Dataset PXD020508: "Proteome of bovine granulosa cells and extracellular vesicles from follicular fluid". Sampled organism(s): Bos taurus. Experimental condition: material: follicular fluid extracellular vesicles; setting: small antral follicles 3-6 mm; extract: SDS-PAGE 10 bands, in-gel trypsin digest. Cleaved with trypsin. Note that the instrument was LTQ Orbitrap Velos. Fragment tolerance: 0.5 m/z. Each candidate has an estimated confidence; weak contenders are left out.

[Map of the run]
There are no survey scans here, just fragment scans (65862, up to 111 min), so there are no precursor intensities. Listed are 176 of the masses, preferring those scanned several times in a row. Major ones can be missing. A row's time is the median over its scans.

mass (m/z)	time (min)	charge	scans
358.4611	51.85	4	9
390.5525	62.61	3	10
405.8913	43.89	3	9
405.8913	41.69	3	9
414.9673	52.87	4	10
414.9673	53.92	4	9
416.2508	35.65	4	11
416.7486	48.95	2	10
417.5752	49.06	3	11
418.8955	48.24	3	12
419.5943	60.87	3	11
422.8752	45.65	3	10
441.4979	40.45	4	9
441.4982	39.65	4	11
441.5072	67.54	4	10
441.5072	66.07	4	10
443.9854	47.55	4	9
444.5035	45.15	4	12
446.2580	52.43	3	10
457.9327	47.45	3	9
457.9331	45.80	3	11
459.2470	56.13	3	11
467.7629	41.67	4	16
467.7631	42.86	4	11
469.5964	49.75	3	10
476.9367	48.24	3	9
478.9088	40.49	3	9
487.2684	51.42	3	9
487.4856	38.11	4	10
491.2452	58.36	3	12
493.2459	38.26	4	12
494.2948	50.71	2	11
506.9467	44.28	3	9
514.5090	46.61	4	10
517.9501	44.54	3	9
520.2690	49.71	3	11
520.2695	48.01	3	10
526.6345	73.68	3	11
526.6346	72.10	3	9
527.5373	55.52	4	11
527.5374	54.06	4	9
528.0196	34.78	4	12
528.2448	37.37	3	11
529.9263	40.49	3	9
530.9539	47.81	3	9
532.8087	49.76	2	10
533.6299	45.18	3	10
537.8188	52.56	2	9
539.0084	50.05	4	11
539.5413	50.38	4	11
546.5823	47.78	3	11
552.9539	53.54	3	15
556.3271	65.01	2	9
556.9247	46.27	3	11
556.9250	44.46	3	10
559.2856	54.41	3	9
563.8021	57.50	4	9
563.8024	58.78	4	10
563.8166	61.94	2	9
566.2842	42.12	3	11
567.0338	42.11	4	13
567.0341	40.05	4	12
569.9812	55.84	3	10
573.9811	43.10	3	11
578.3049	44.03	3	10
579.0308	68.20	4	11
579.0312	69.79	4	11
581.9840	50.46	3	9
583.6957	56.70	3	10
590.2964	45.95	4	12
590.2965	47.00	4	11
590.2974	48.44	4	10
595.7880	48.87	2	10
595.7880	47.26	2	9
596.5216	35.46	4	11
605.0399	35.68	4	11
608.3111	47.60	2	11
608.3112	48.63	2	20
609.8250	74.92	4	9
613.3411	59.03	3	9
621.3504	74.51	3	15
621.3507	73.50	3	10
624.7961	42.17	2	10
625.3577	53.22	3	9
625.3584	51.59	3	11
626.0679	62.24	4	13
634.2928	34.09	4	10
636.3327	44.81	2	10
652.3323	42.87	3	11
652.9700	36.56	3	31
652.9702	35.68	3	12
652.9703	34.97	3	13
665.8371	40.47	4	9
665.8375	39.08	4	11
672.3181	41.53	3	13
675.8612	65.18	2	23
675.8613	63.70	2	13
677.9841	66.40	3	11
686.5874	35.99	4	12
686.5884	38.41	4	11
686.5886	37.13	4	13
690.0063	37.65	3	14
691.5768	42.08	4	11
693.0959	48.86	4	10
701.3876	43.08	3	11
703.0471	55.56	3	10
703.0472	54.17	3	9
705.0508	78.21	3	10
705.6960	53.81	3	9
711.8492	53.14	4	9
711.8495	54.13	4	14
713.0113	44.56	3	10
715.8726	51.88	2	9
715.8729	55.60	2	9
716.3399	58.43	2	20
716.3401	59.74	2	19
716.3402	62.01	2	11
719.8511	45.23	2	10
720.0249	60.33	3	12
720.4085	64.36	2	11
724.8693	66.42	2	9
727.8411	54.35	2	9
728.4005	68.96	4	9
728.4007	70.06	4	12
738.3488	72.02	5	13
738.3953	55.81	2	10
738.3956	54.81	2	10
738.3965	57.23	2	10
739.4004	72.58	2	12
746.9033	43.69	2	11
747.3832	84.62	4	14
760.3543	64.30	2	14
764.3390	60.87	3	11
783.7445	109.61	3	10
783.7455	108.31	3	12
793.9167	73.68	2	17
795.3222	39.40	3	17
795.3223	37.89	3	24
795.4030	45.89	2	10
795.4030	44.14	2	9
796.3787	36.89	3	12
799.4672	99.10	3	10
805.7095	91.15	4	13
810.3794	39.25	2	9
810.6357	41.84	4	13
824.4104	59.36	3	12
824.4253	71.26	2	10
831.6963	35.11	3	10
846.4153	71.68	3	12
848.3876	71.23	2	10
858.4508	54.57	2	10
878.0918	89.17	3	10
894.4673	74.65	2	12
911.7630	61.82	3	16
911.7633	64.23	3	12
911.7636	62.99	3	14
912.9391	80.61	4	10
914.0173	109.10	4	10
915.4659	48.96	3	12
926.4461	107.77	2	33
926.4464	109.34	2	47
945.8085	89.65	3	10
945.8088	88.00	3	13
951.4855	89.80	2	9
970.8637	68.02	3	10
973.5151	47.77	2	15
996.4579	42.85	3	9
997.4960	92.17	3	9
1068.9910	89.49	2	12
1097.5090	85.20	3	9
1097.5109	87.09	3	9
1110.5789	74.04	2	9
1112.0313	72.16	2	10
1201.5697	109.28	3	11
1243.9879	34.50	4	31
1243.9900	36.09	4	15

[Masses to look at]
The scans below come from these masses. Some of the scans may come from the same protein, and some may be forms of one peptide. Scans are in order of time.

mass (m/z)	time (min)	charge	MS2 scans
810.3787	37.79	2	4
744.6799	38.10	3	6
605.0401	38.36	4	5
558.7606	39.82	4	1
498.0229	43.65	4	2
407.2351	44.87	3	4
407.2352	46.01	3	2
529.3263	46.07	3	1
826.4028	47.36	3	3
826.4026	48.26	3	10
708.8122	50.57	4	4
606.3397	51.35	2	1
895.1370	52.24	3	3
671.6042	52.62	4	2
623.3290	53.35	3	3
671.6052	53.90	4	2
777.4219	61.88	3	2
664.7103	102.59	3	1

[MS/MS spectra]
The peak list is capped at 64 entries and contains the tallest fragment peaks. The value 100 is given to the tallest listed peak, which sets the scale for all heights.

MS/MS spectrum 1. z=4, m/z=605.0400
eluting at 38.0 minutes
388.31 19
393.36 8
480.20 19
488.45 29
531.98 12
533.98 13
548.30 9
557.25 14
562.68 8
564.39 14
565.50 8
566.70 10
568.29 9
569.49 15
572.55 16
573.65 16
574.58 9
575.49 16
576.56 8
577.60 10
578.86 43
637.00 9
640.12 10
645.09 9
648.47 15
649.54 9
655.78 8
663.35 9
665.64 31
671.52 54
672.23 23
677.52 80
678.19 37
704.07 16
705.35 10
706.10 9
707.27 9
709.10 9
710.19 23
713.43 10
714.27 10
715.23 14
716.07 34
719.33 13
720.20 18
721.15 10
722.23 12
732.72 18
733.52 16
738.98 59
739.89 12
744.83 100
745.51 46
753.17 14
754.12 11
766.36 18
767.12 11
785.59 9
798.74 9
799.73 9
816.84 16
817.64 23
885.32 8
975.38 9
Matched peaks: 548.30: y5 | 663.35: y6 +D | 975.38: y9 +PSK | 637.00: y12++ +PLS | 665.64: y13++ +G | 716.07: y14++ +T | 766.36: y15++ +T | 816.84: y16++ +T | 744.83: y21+++ | 393.36: b7++ | 678.19: b13++ | 388.31: y4 or b4 | 677.52: y19+++ or b19+++
Assignment: GKSDPYHTTTGPLSPSKDC[Carbamidomethyl]GSPK
Match probability: 99%

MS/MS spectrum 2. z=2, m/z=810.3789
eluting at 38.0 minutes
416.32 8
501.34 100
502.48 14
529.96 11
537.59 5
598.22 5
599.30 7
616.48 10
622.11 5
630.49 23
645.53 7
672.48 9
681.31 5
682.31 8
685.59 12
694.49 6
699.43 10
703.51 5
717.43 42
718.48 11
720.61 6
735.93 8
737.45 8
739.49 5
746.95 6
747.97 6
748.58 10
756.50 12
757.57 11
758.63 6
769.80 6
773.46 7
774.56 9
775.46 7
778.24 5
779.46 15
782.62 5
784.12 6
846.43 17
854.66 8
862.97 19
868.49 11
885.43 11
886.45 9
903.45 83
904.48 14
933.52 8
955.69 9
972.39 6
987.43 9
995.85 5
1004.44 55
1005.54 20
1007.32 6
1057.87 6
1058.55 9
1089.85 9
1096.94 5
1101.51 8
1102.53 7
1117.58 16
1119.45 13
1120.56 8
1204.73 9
Matched peaks: 501.34: y4 | 630.49: y5 +E | 846.43: y7 +ES | 903.45: y8 +G | 1004.44: y9 +T | 1117.58: y10 +L | 1204.73: y11 +S | 703.51: y13++ +NS | 416.32: b4 | 616.48: b6 +SL | 1119.45: b11 | 599.30: b6-NH3 | 972.39: b10-H2O | 1101.51: b11-H2O | 699.43: y6-H2O or b7-H2O | 717.43: y6 or b7 | 885.43: b9-H2O or y8-H2O | 502.48: y4 13C | 904.48: y8 13C | 1005.54: y9 13C | 1120.56: b11 13C
Assignment: VDNSSLTGESEPQTR
Match probability: 99%

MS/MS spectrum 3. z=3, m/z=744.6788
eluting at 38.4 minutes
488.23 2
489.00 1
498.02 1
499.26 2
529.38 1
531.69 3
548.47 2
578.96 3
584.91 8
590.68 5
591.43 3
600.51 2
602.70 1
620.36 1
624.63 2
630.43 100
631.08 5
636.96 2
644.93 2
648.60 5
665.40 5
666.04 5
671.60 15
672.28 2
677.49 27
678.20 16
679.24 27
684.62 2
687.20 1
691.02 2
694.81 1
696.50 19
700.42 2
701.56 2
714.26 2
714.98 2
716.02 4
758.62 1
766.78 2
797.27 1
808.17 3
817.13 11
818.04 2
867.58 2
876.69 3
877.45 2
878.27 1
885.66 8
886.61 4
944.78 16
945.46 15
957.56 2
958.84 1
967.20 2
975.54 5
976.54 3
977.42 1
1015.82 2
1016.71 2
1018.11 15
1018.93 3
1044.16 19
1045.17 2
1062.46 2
Relative to scan 1, the neutral mass is about 185.12 Da lighter. Recurring here: that scan's y9, y13++ and y16++.
Matched peaks: 975.54: y9 | 531.69: y10++ +S | 665.40: y13++ +GPL | 817.13: y16++ +TTT | 885.66: y17++ +H | 678.20: b13++ | 976.54: y9 13C
Assignment: SDPYHTTTGPLSPSKDC[Carbamidomethyl]GSPK
Match probability: 99%

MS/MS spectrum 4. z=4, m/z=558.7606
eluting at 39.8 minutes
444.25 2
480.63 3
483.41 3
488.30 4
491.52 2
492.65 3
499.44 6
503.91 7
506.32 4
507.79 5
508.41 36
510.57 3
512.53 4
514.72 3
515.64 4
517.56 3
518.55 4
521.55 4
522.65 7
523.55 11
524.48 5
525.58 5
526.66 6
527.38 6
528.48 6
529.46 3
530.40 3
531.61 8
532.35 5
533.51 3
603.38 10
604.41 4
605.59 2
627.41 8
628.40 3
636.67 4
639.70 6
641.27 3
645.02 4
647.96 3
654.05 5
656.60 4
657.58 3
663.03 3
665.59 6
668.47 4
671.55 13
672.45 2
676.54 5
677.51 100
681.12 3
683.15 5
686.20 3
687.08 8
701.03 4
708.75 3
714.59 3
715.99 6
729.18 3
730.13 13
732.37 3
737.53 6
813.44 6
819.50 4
Matched peaks: 531.61: y10++ | 677.51: y19+++ | 671.55: y19-H2O+++
Assignment: SDPYHTTTGPLSPSKDC[Carbamidomethyl]GSPK
Match probability: 90%

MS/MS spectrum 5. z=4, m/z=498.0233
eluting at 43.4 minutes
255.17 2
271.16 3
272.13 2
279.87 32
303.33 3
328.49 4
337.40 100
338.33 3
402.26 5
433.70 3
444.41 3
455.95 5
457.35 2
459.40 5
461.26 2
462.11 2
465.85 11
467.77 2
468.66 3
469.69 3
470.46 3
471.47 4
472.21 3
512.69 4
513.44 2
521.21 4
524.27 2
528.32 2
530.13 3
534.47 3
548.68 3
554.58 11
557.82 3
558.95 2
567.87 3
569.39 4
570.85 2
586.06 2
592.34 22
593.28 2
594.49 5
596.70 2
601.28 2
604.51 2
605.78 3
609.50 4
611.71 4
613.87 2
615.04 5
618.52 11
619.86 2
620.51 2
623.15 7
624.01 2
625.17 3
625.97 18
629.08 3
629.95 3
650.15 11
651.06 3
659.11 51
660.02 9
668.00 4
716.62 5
Matched peaks: 402.26: y4 | 279.87: y5++ +R | 337.40: y6++ +D | 528.32: b4 | 659.11: b11++ | 465.85: b8-H2O++ | 592.34: b10-H2O++
Assignment: ENQRPPLLPRDDRVGAR
Match probability: 95%

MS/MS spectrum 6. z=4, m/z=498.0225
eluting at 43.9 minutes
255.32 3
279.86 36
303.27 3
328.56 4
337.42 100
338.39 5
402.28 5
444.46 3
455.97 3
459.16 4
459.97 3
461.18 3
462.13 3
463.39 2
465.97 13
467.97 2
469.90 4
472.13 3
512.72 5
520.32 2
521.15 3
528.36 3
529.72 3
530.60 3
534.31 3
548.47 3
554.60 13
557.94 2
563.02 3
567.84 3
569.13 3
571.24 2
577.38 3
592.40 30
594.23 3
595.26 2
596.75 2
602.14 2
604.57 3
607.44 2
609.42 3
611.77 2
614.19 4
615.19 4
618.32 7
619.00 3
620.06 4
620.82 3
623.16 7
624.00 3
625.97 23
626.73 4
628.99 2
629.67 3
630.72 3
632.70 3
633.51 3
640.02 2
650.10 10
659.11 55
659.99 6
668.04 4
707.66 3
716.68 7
The same precursor as scan 5. Shared peaks include scan 5's b11++, y4, y5++ and y6++.
Matched peaks: 303.27: y3 +GAR | 402.28: y4 +V | 279.86: y5++ +R | 337.42: y6++ +D | 659.11: b11++ | 465.97: b8-H2O++ | 592.40: b10-H2O++ | 650.10: b11-H2O++
Assignment: ENQRPPLLPRDDRVGAR
Match probability: 95%

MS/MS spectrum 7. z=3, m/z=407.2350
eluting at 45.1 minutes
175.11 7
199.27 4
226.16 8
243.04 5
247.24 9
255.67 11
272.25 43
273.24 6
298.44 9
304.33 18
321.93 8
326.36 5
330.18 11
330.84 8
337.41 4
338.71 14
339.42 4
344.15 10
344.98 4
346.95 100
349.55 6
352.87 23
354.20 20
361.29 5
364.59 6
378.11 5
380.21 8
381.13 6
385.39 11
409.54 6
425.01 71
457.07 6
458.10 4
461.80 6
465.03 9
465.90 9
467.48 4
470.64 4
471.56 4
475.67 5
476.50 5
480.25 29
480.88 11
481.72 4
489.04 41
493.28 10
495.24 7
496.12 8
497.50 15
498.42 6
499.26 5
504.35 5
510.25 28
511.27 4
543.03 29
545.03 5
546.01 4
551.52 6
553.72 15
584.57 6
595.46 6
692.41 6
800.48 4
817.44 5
Matched peaks: 175.11: y1 +R | 272.25: y2 +P | 385.39: y3 +L | 595.46: y5 +PL | 298.44: y5++ | 692.41: y6 +P | 346.95: y6++ | 425.01: y7++ +R | 489.04: y8++ +Q | 354.20: b3-H2O | 510.25: b4-H2O | 304.33: b5-H2O++ | 352.87: b6-H2O++ | 465.90: b8-H2O++ | 344.15: a3 | 480.25: y4-H2O or y8-NH3++
Assignment: ENQRPPLLPR
Match probability: 99%

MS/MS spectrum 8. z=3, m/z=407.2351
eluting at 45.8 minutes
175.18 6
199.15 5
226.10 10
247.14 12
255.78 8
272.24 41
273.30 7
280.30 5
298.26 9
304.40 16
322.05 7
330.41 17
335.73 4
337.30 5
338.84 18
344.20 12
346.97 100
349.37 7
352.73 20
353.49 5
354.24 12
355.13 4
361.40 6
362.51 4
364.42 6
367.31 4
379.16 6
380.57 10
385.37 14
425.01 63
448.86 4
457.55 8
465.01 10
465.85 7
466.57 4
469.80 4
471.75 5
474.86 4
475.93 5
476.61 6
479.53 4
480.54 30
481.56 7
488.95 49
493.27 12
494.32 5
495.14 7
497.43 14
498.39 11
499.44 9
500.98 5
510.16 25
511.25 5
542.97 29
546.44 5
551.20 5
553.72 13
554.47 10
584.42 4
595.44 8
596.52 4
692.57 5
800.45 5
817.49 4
Same precursor as scan 7. The peaks in common include that scan's y2, y3, y5, y5++, y6, y6++, y7++ and y8++.
Matched peaks: 175.18: y1 +R | 272.24: y2 +P | 385.37: y3 +L | 595.44: y5 +PL | 298.26: y5++ | 692.57: y6 +P | 346.97: y6++ | 425.01: y7++ +R | 488.95: y8++ +Q | 474.86: b8++ | 367.31: y3-H2O | 226.10: b2-H2O | 354.24: b3-H2O | 510.16: b4-H2O | 304.40: b5-H2O++ | 352.73: b6-H2O++ | 344.20: a3
Assignment: ENQRPPLLPR
Match probability: 99%

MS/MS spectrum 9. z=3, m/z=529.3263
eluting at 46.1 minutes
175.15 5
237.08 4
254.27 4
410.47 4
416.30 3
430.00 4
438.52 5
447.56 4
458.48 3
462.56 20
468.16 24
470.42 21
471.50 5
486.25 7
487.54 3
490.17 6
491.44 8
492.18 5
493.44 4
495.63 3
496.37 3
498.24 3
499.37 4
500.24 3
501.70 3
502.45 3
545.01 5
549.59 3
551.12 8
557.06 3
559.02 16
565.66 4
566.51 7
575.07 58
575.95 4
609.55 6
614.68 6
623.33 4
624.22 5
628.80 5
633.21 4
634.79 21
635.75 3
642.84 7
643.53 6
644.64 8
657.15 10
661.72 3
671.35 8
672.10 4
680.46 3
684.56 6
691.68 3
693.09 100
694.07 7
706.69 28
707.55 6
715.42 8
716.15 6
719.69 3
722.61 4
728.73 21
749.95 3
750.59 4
Matched peaks: 175.15: y1 +R | 470.42: y4 +PVV | 575.07: y11++ | 468.16: y13+++ +PR | 559.02: b11++ | 657.15: b13++ +PV | 706.69: b14++ +V | 471.50: y4 13C
Assignment: IAPRPASGPLRPVVR
Match probability: 90%

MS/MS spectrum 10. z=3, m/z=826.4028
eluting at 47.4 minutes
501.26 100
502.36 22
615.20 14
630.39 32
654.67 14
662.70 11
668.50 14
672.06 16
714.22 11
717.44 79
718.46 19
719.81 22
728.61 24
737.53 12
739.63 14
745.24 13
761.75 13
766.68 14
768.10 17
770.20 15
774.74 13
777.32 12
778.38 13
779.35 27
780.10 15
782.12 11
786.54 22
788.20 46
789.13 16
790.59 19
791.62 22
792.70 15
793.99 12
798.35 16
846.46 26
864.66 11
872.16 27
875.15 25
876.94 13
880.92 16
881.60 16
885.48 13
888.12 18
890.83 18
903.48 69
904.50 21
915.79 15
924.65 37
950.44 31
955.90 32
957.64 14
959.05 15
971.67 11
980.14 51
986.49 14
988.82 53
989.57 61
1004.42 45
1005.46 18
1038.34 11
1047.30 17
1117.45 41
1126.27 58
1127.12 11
Matched peaks: no assignments
Assignment: no confident match

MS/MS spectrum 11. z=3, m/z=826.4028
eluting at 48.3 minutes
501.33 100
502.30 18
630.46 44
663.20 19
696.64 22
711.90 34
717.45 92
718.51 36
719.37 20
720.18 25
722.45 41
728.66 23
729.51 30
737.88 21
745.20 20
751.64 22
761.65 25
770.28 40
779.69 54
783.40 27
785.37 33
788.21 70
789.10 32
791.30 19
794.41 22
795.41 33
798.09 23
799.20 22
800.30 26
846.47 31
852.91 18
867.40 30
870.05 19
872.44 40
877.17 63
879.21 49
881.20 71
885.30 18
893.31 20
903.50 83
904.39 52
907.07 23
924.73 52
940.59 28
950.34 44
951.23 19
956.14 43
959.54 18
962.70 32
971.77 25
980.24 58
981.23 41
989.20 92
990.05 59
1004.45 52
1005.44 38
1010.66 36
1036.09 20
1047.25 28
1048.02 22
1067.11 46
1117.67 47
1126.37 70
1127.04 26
Matched peaks: 501.33: y4 | 630.46: y5 +E | 717.45: y6 +S | 846.47: y7 +E | 903.50: y8 +G | 1004.45: y9 +T | 1117.67: y10 +L | 1047.25: y19++ | 1126.37: y21++ +SA | 788.21: b15++ | 881.20: b17++ +GE | 924.73: b18++ +S | 989.20: b19++ +E | 940.59: b9-NH3 | 728.66: b14-H2O++ | 502.30: y4 13C | 718.51: y6 13C | 904.39: y8 13C | 1005.44: y9 13C
Assignment: IISANGC[Carbamidomethyl]K[Methyl]VDNSSLTGESEPQTR
Match probability: 25%
Could also be: IISANGC[Carbamidomethyl]KVD[Methyl]NSSLTGESEPQTR [10%]

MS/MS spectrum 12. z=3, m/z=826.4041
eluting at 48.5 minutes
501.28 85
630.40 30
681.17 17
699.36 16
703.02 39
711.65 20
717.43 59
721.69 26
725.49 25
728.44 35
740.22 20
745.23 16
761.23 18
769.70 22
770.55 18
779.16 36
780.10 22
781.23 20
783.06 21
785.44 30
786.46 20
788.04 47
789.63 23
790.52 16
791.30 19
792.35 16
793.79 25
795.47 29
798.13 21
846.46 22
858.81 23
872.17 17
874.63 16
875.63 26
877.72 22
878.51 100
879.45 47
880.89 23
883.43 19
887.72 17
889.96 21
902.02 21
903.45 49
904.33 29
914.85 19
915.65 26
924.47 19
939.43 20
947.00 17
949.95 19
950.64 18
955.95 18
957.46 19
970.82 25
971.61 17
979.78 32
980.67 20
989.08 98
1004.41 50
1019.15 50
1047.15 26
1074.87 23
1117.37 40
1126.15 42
Against scan 2, this peptide measures about 857.45 Da heavier. Recurring here: that scan's y4, y5, y7, y8, y9 and y10.
Matched peaks: 501.28: y4 | 630.40: y5 +E | 717.43: y6 +S | 846.46: y7 +E | 903.45: y8 +G | 1004.41: y9 +T | 1117.37: y10 +L | 1047.15: y19++ | 1126.15: y21++ +SA | 957.46: b9 | 681.17: b13++ | 788.04: b15++ +LT | 924.47: b18++ +GES | 989.08: b19++ +E | 699.36: b7-NH3 or y6-H2O | 904.33: y8 13C
Assignment: IISANGC[Carbamidomethyl]K[Methyl]VDNSSLTGESEPQTR
Match probability: 75%
Could also be: IISANGC[Carbamidomethyl]KVD[Methyl]NSSLTGESEPQTR [5%]

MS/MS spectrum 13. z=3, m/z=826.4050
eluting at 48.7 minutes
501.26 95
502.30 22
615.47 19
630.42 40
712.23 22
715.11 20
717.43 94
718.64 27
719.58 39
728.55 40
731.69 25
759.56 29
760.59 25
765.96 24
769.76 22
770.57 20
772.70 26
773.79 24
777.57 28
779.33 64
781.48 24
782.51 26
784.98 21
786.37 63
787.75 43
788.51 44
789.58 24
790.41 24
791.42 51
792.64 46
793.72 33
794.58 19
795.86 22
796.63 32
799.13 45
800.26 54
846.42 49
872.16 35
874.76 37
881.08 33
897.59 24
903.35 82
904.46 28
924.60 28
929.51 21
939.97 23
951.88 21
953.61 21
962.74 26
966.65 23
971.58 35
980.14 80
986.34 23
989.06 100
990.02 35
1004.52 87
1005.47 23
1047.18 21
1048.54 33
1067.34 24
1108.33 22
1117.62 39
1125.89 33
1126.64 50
Compared with scan 2, this peptide measures about 857.45 Da heavier. The peaks in common include that scan's y4, y5, y7, y8, y9 and y10.
Matched peaks: 501.26: y4 | 630.42: y5 +E | 717.43: y6 +S | 846.42: y7 +E | 903.35: y8 +G | 1004.52: y9 +T | 1117.62: y10 +L | 874.76: y16++ | 1047.18: y19++ +NGC[Propionamide] | 881.08: b17++ | 924.60: b18++ +S | 989.06: b19++ +E | 502.30: y4 13C | 904.46: y8 13C | 1005.47: y9 13C
Assignment: IISANGC[Propionamide]KVDNSSLTGESEPQTR
Match probability: 70%

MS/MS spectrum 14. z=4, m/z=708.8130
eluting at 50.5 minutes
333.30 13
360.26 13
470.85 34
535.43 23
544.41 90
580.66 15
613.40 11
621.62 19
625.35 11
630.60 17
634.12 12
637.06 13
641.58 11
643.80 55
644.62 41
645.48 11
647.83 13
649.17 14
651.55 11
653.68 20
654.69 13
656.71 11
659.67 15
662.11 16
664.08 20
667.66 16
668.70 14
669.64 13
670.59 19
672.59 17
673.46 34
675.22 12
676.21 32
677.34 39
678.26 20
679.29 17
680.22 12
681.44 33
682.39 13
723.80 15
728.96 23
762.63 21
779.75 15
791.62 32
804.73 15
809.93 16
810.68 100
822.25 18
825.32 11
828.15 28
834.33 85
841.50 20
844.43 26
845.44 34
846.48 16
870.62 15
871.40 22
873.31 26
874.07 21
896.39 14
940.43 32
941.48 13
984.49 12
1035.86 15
Matched peaks: 613.40: y5 | 940.43: y8 +PDD | 470.85: y8++ | 544.41: y9++ +F | 1035.86: y18++ | 791.62: y21+++ +STI | 810.68: y22+++ +G | 834.33: y23+++ +A | 333.30: b3 +M[Oxidation]GQ | 649.17: b7 | 873.31: b17++ | 825.32: y7-H2O | 941.48: y8 13C
Assignment: M[Oxidation]GQAGSTISNSHAQPFDFPDDHQNSK
Match probability: 90%

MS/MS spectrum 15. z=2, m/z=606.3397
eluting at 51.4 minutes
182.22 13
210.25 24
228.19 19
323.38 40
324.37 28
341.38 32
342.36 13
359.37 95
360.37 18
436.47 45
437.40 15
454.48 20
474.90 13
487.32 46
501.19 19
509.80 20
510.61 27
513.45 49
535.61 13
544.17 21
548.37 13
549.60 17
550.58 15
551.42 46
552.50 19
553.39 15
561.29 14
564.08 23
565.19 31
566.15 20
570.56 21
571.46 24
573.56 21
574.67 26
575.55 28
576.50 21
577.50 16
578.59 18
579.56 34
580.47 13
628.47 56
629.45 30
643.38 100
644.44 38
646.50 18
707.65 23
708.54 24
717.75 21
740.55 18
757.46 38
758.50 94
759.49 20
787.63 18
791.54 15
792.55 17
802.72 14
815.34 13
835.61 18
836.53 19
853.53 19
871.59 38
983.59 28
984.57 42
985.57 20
Matched peaks: 629.45: y5 | 758.50: y6 +E | 871.59: y7 +I | 984.57: y8 +I | 228.19: b2 +RA | 341.38: b3 +I | 454.48: b4 +I | 853.53: y7-H2O | 210.25: b2-H2O | 323.38: b3-H2O | 436.47: y7++ or b4-H2O | 759.49: y6 13C | 985.57: y8 13C
Assignment: RAIIEDLEPR
Match probability: 40%

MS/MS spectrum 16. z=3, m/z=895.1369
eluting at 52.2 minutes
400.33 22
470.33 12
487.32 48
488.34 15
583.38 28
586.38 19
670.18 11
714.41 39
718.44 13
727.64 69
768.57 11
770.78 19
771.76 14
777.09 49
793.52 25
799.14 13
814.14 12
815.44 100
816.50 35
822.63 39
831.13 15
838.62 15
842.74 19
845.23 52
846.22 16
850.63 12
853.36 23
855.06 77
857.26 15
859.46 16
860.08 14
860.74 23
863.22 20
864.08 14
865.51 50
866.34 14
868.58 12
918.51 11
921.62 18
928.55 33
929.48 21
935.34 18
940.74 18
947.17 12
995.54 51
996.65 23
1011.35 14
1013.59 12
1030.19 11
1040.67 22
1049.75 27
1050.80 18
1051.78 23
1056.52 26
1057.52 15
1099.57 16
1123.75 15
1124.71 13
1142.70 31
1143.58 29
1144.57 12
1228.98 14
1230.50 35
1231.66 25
Matched peaks: 400.33: y3 +PQR | 487.32: y4 +S | 586.38: y5 +V | 714.41: y6 +Q | 815.44: y7 +T | 928.55: y8 +I | 1056.52: y9 +Q | 1143.58: y10 +S | 1230.50: y11 +S | 845.23: y16++ | 777.09: y22+++ | 583.38: b5 | 793.52: b7 +PL | 995.54: b9 +SD | 1123.75: b10 +K | 670.18: b13++ +GTG | 727.64: b14++ +D | 935.34: b18++ | 1049.75: b20++ +TQ | 1099.57: b21++ +V | 1142.70: b22++ +S | 718.44: b14-H2O++ | 1040.67: b20-H2O++ | 488.34: y4 13C | 816.50: y7 13C | 929.48: y8 13C | 996.65: b9 13C | 1057.52: y9 13C | 1124.71: b10 13C | 1144.57: y10 13C | 1231.66: y11 13C
Assignment: ILEARPLSDKGTGDSSQITQVSPQR
Match probability: 99%

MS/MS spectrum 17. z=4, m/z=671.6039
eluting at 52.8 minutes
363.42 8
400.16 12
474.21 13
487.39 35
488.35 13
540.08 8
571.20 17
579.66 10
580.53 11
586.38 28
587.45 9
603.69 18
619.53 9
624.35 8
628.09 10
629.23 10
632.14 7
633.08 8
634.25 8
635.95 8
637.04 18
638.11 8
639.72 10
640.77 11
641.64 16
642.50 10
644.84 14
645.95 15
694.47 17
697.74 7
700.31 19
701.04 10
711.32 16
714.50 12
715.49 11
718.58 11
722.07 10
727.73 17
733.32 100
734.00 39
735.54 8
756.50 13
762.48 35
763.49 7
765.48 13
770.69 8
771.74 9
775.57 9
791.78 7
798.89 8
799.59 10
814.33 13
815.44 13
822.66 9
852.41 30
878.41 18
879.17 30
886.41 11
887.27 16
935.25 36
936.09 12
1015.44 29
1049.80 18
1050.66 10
The same neutral mass as scan 16, at another charge. Recurring here: that scan's b18++, b20++, y3, y4, y5 and y6.
Matched peaks: 400.16: y3 +PQR | 487.39: y4 +S | 586.38: y5 +V | 714.50: y6 +Q | 641.64: b12++ | 878.41: b17++ | 935.25: b18++ +I | 1049.80: b20++ +TQ | 733.32: b21+++ +V | 775.57: b7-H2O | 488.35: y4 13C | 587.45: y5 13C
Assignment: ILEARPLSDKGTGDSSQITQVSPQR
Match probability: 90%

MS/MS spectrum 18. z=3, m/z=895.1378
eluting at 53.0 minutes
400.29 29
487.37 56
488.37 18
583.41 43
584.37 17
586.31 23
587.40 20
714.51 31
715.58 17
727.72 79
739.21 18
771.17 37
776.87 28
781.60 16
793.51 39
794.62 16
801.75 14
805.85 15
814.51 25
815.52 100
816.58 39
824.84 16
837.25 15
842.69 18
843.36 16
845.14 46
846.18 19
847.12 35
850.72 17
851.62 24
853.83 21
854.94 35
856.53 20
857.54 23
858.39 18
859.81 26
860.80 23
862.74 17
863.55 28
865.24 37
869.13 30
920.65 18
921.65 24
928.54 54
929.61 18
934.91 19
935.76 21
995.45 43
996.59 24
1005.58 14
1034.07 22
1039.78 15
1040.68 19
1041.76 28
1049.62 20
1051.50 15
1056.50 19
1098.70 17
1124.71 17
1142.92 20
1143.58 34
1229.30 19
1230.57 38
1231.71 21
Same precursor as scan 16. Recurring here: that scan's y5, y6, y7, y8, y9, y10, y11 and y16++.
Matched peaks: 400.29: y3 +PQR | 487.37: y4 +S | 586.31: y5 +V | 714.51: y6 +Q | 815.52: y7 +T | 928.54: y8 +I | 1056.50: y9 +Q | 1143.58: y10 +S | 1230.57: y11 +S | 845.14: y16++ | 1051.50: y20++ | 1229.30: y23++ +EAR | 583.41: b5 | 793.51: b7 +PL | 995.45: b9 +SD | 727.72: b14++ | 771.17: b15++ +S | 814.51: b16++ +S | 934.91: b18++ +QI | 1049.62: b20++ +TQ | 1142.92: b22++ +VS | 863.55: b8-NH3 | 1040.68: b20-H2O++ | 488.37: y4 13C | 584.37: b5 13C | 715.58: y6 13C | 794.62: b7 13C | 816.58: y7 13C | 929.61: y8 13C | 996.59: b9 13C | 1231.71: y11 13C
Assignment: ILEARPLSDKGTGDSSQITQVSPQR
Match probability: 99%

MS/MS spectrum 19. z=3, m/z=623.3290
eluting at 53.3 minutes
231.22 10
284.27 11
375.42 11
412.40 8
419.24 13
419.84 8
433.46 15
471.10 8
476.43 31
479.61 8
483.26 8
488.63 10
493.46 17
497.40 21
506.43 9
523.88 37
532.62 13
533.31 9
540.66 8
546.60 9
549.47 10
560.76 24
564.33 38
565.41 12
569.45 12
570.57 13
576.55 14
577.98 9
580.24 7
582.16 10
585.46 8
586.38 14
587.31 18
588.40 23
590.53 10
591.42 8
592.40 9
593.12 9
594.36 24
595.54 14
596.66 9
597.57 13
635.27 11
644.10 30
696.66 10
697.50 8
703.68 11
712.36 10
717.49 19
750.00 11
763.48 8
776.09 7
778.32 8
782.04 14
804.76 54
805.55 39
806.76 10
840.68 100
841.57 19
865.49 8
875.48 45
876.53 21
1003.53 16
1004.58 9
Matched peaks: 375.42: y3 +SLR | 476.43: y4 +T | 717.49: y6 +LQ | 875.48: y8 +AS | 1003.53: y9 +Q | 644.10: y11++ +PW | 712.36: y12++ +H | 840.68: y15++ +AGK | 582.16: b6 | 865.49: b8 +PW | 433.46: b8++ | 497.40: b9++ +Q | 576.55: b11++ +AS | 564.33: b6-H2O | 523.88: b10-H2O++ | 782.04: b15-H2O++ | 586.38: y5-H2O or y10-H2O++ | 804.76: y7 or y14++ | 565.41: b6-H2O 13C | 876.53: y8 13C | 1004.58: y9 13C
Assignment: STAGKHPWQASLQTSLR
Match probability: 99%

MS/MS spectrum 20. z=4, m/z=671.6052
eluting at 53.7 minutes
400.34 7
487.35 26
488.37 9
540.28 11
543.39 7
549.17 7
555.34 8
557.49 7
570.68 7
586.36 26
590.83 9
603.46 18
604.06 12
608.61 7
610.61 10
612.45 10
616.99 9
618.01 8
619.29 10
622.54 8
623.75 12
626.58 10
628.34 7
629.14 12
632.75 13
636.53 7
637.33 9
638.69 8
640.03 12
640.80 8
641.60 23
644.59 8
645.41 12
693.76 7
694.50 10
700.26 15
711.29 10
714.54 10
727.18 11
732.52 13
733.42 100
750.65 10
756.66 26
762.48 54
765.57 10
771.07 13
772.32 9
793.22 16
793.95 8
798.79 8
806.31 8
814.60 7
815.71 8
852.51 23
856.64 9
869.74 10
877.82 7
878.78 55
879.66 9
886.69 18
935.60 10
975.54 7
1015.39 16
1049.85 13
The same neutral mass as scan 18, at another charge. Recurring here: scan 18's b15++, b16++, b20++, y3, y4, y5 and y6.
Matched peaks: 400.34: y3 +PQR | 487.35: y4 +S | 586.36: y5 +V | 714.54: y6 +Q | 590.83: b11++ | 641.60: b12++ +T | 771.07: b15++ +GDS | 814.60: b16++ +S | 878.78: b17++ +Q | 1049.85: b20++ +ITQ | 733.42: b21+++ +V | 555.34: a5 | 488.37: y4 13C
Assignment: ILEARPLSDKGTGDSSQITQVSPQR
Match probability: 99%

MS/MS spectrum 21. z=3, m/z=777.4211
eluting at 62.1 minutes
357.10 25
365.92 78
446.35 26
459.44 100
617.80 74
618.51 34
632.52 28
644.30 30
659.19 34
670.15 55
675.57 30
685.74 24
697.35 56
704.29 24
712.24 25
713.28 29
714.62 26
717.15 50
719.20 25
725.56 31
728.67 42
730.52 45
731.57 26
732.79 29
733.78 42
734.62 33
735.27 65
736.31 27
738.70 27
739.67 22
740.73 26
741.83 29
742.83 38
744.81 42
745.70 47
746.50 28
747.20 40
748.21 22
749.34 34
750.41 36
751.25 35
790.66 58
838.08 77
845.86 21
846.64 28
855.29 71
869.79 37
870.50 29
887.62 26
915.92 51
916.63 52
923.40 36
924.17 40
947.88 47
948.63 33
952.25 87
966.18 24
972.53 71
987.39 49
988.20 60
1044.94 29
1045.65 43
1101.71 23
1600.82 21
Matched peaks: 446.35: y4 | 730.52: y6 +QR | 365.92: y6++ | 670.15: y12++ | 733.78: y13++ +Q | 790.66: y14++ +L | 855.29: y15++ +E | 923.40: y16++ +H | 952.25: y17++ +G | 987.39: y18++ +A | 1044.94: y19++ +D | 697.35: y19+++ | 1101.71: y20++ +L | 357.10: b3 +KLD | 1600.82: b15 | 712.24: y6-H2O | 713.28: y6-NH3 | 731.57: y6 13C
Assignment: KLDAGHELQPLAIVDQRPSSR
Match probability: 99%

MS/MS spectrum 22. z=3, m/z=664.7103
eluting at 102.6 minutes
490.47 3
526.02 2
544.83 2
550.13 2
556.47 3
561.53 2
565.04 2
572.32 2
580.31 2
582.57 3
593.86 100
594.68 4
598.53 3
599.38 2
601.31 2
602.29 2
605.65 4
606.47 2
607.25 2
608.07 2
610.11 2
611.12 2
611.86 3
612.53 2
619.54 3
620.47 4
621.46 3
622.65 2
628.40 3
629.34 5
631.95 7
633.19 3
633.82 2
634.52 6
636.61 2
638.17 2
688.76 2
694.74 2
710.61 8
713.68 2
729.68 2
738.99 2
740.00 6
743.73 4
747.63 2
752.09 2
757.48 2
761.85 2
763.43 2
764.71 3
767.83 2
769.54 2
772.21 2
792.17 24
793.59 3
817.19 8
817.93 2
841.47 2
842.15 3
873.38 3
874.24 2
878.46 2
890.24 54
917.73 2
Matched peaks: 793.59: y7 | 710.61: y13++ | 792.17: y14++ +Y | 890.24: y16++ +PV | 593.86: y16+++ | 817.19: b15++
Assignment: VNPVYVGNVAWAHILALR
Match probability: 99%

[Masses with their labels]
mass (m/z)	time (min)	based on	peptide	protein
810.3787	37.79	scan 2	VDNSSLTGESEPQTR	ATP1A1 (or a close relative)
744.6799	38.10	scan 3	SDPYHTTTGPLSPSKDC[Carbamidomethyl]GSPK	GJA1
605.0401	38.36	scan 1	GKSDPYHTTTGPLSPSKDC[Carbamidomethyl]GSPK	GJA1
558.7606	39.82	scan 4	SDPYHTTTGPLSPSKDC[Carbamidomethyl]GSPK	GJA1
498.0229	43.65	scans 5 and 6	ENQRPPLLPRDDRVGAR	EMID1
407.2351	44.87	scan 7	ENQRPPLLPR	EMID1
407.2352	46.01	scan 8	ENQRPPLLPR	EMID1
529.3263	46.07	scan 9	IAPRPASGPLRPVVR	RPL13
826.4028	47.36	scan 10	unknown	-
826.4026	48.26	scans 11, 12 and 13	IISANGC[Carbamidomethyl]K[Methyl]VDNSSLTGESEPQTR (uncertain)	ATP1A1, if the peptide is right
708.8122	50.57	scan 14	M[Oxidation]GQAGSTISNSHAQPFDFPDDHQNSK	GJA1
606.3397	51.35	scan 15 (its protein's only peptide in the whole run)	RAIIEDLEPR (only a guess)	HOOK3, if the peptide is right (rests on one peptide)
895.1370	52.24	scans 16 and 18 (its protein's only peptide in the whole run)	ILEARPLSDKGTGDSSQITQVSPQR	ITGB3 (rests on one peptide)
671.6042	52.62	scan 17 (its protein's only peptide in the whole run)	ILEARPLSDKGTGDSSQITQVSPQR	ITGB3 (rests on one peptide)
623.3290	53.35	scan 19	STAGKHPWQASLQTSLR	HABP2
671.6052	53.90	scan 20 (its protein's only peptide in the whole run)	ILEARPLSDKGTGDSSQITQVSPQR	ITGB3 (rests on one peptide)
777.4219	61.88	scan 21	KLDAGHELQPLAIVDQRPSSR	GJA1
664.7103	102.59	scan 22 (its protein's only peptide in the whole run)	VNPVYVGNVAWAHILALR	HSD3B (rests on one peptide)

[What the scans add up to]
- Scans 1, 3, 4, 14 and 21: 4 peptides of Gap junction alpha-1 protein (GJA1, P18246). These scans cover residues 243-265 and 321-367 of its 383 residues.
- Scans 5, 6, 7 and 8: 2 peptides of EMI domain containing 1 (EMID1, A0AAA9SKR0). These scans cover residues 202-218 of its 463 residues.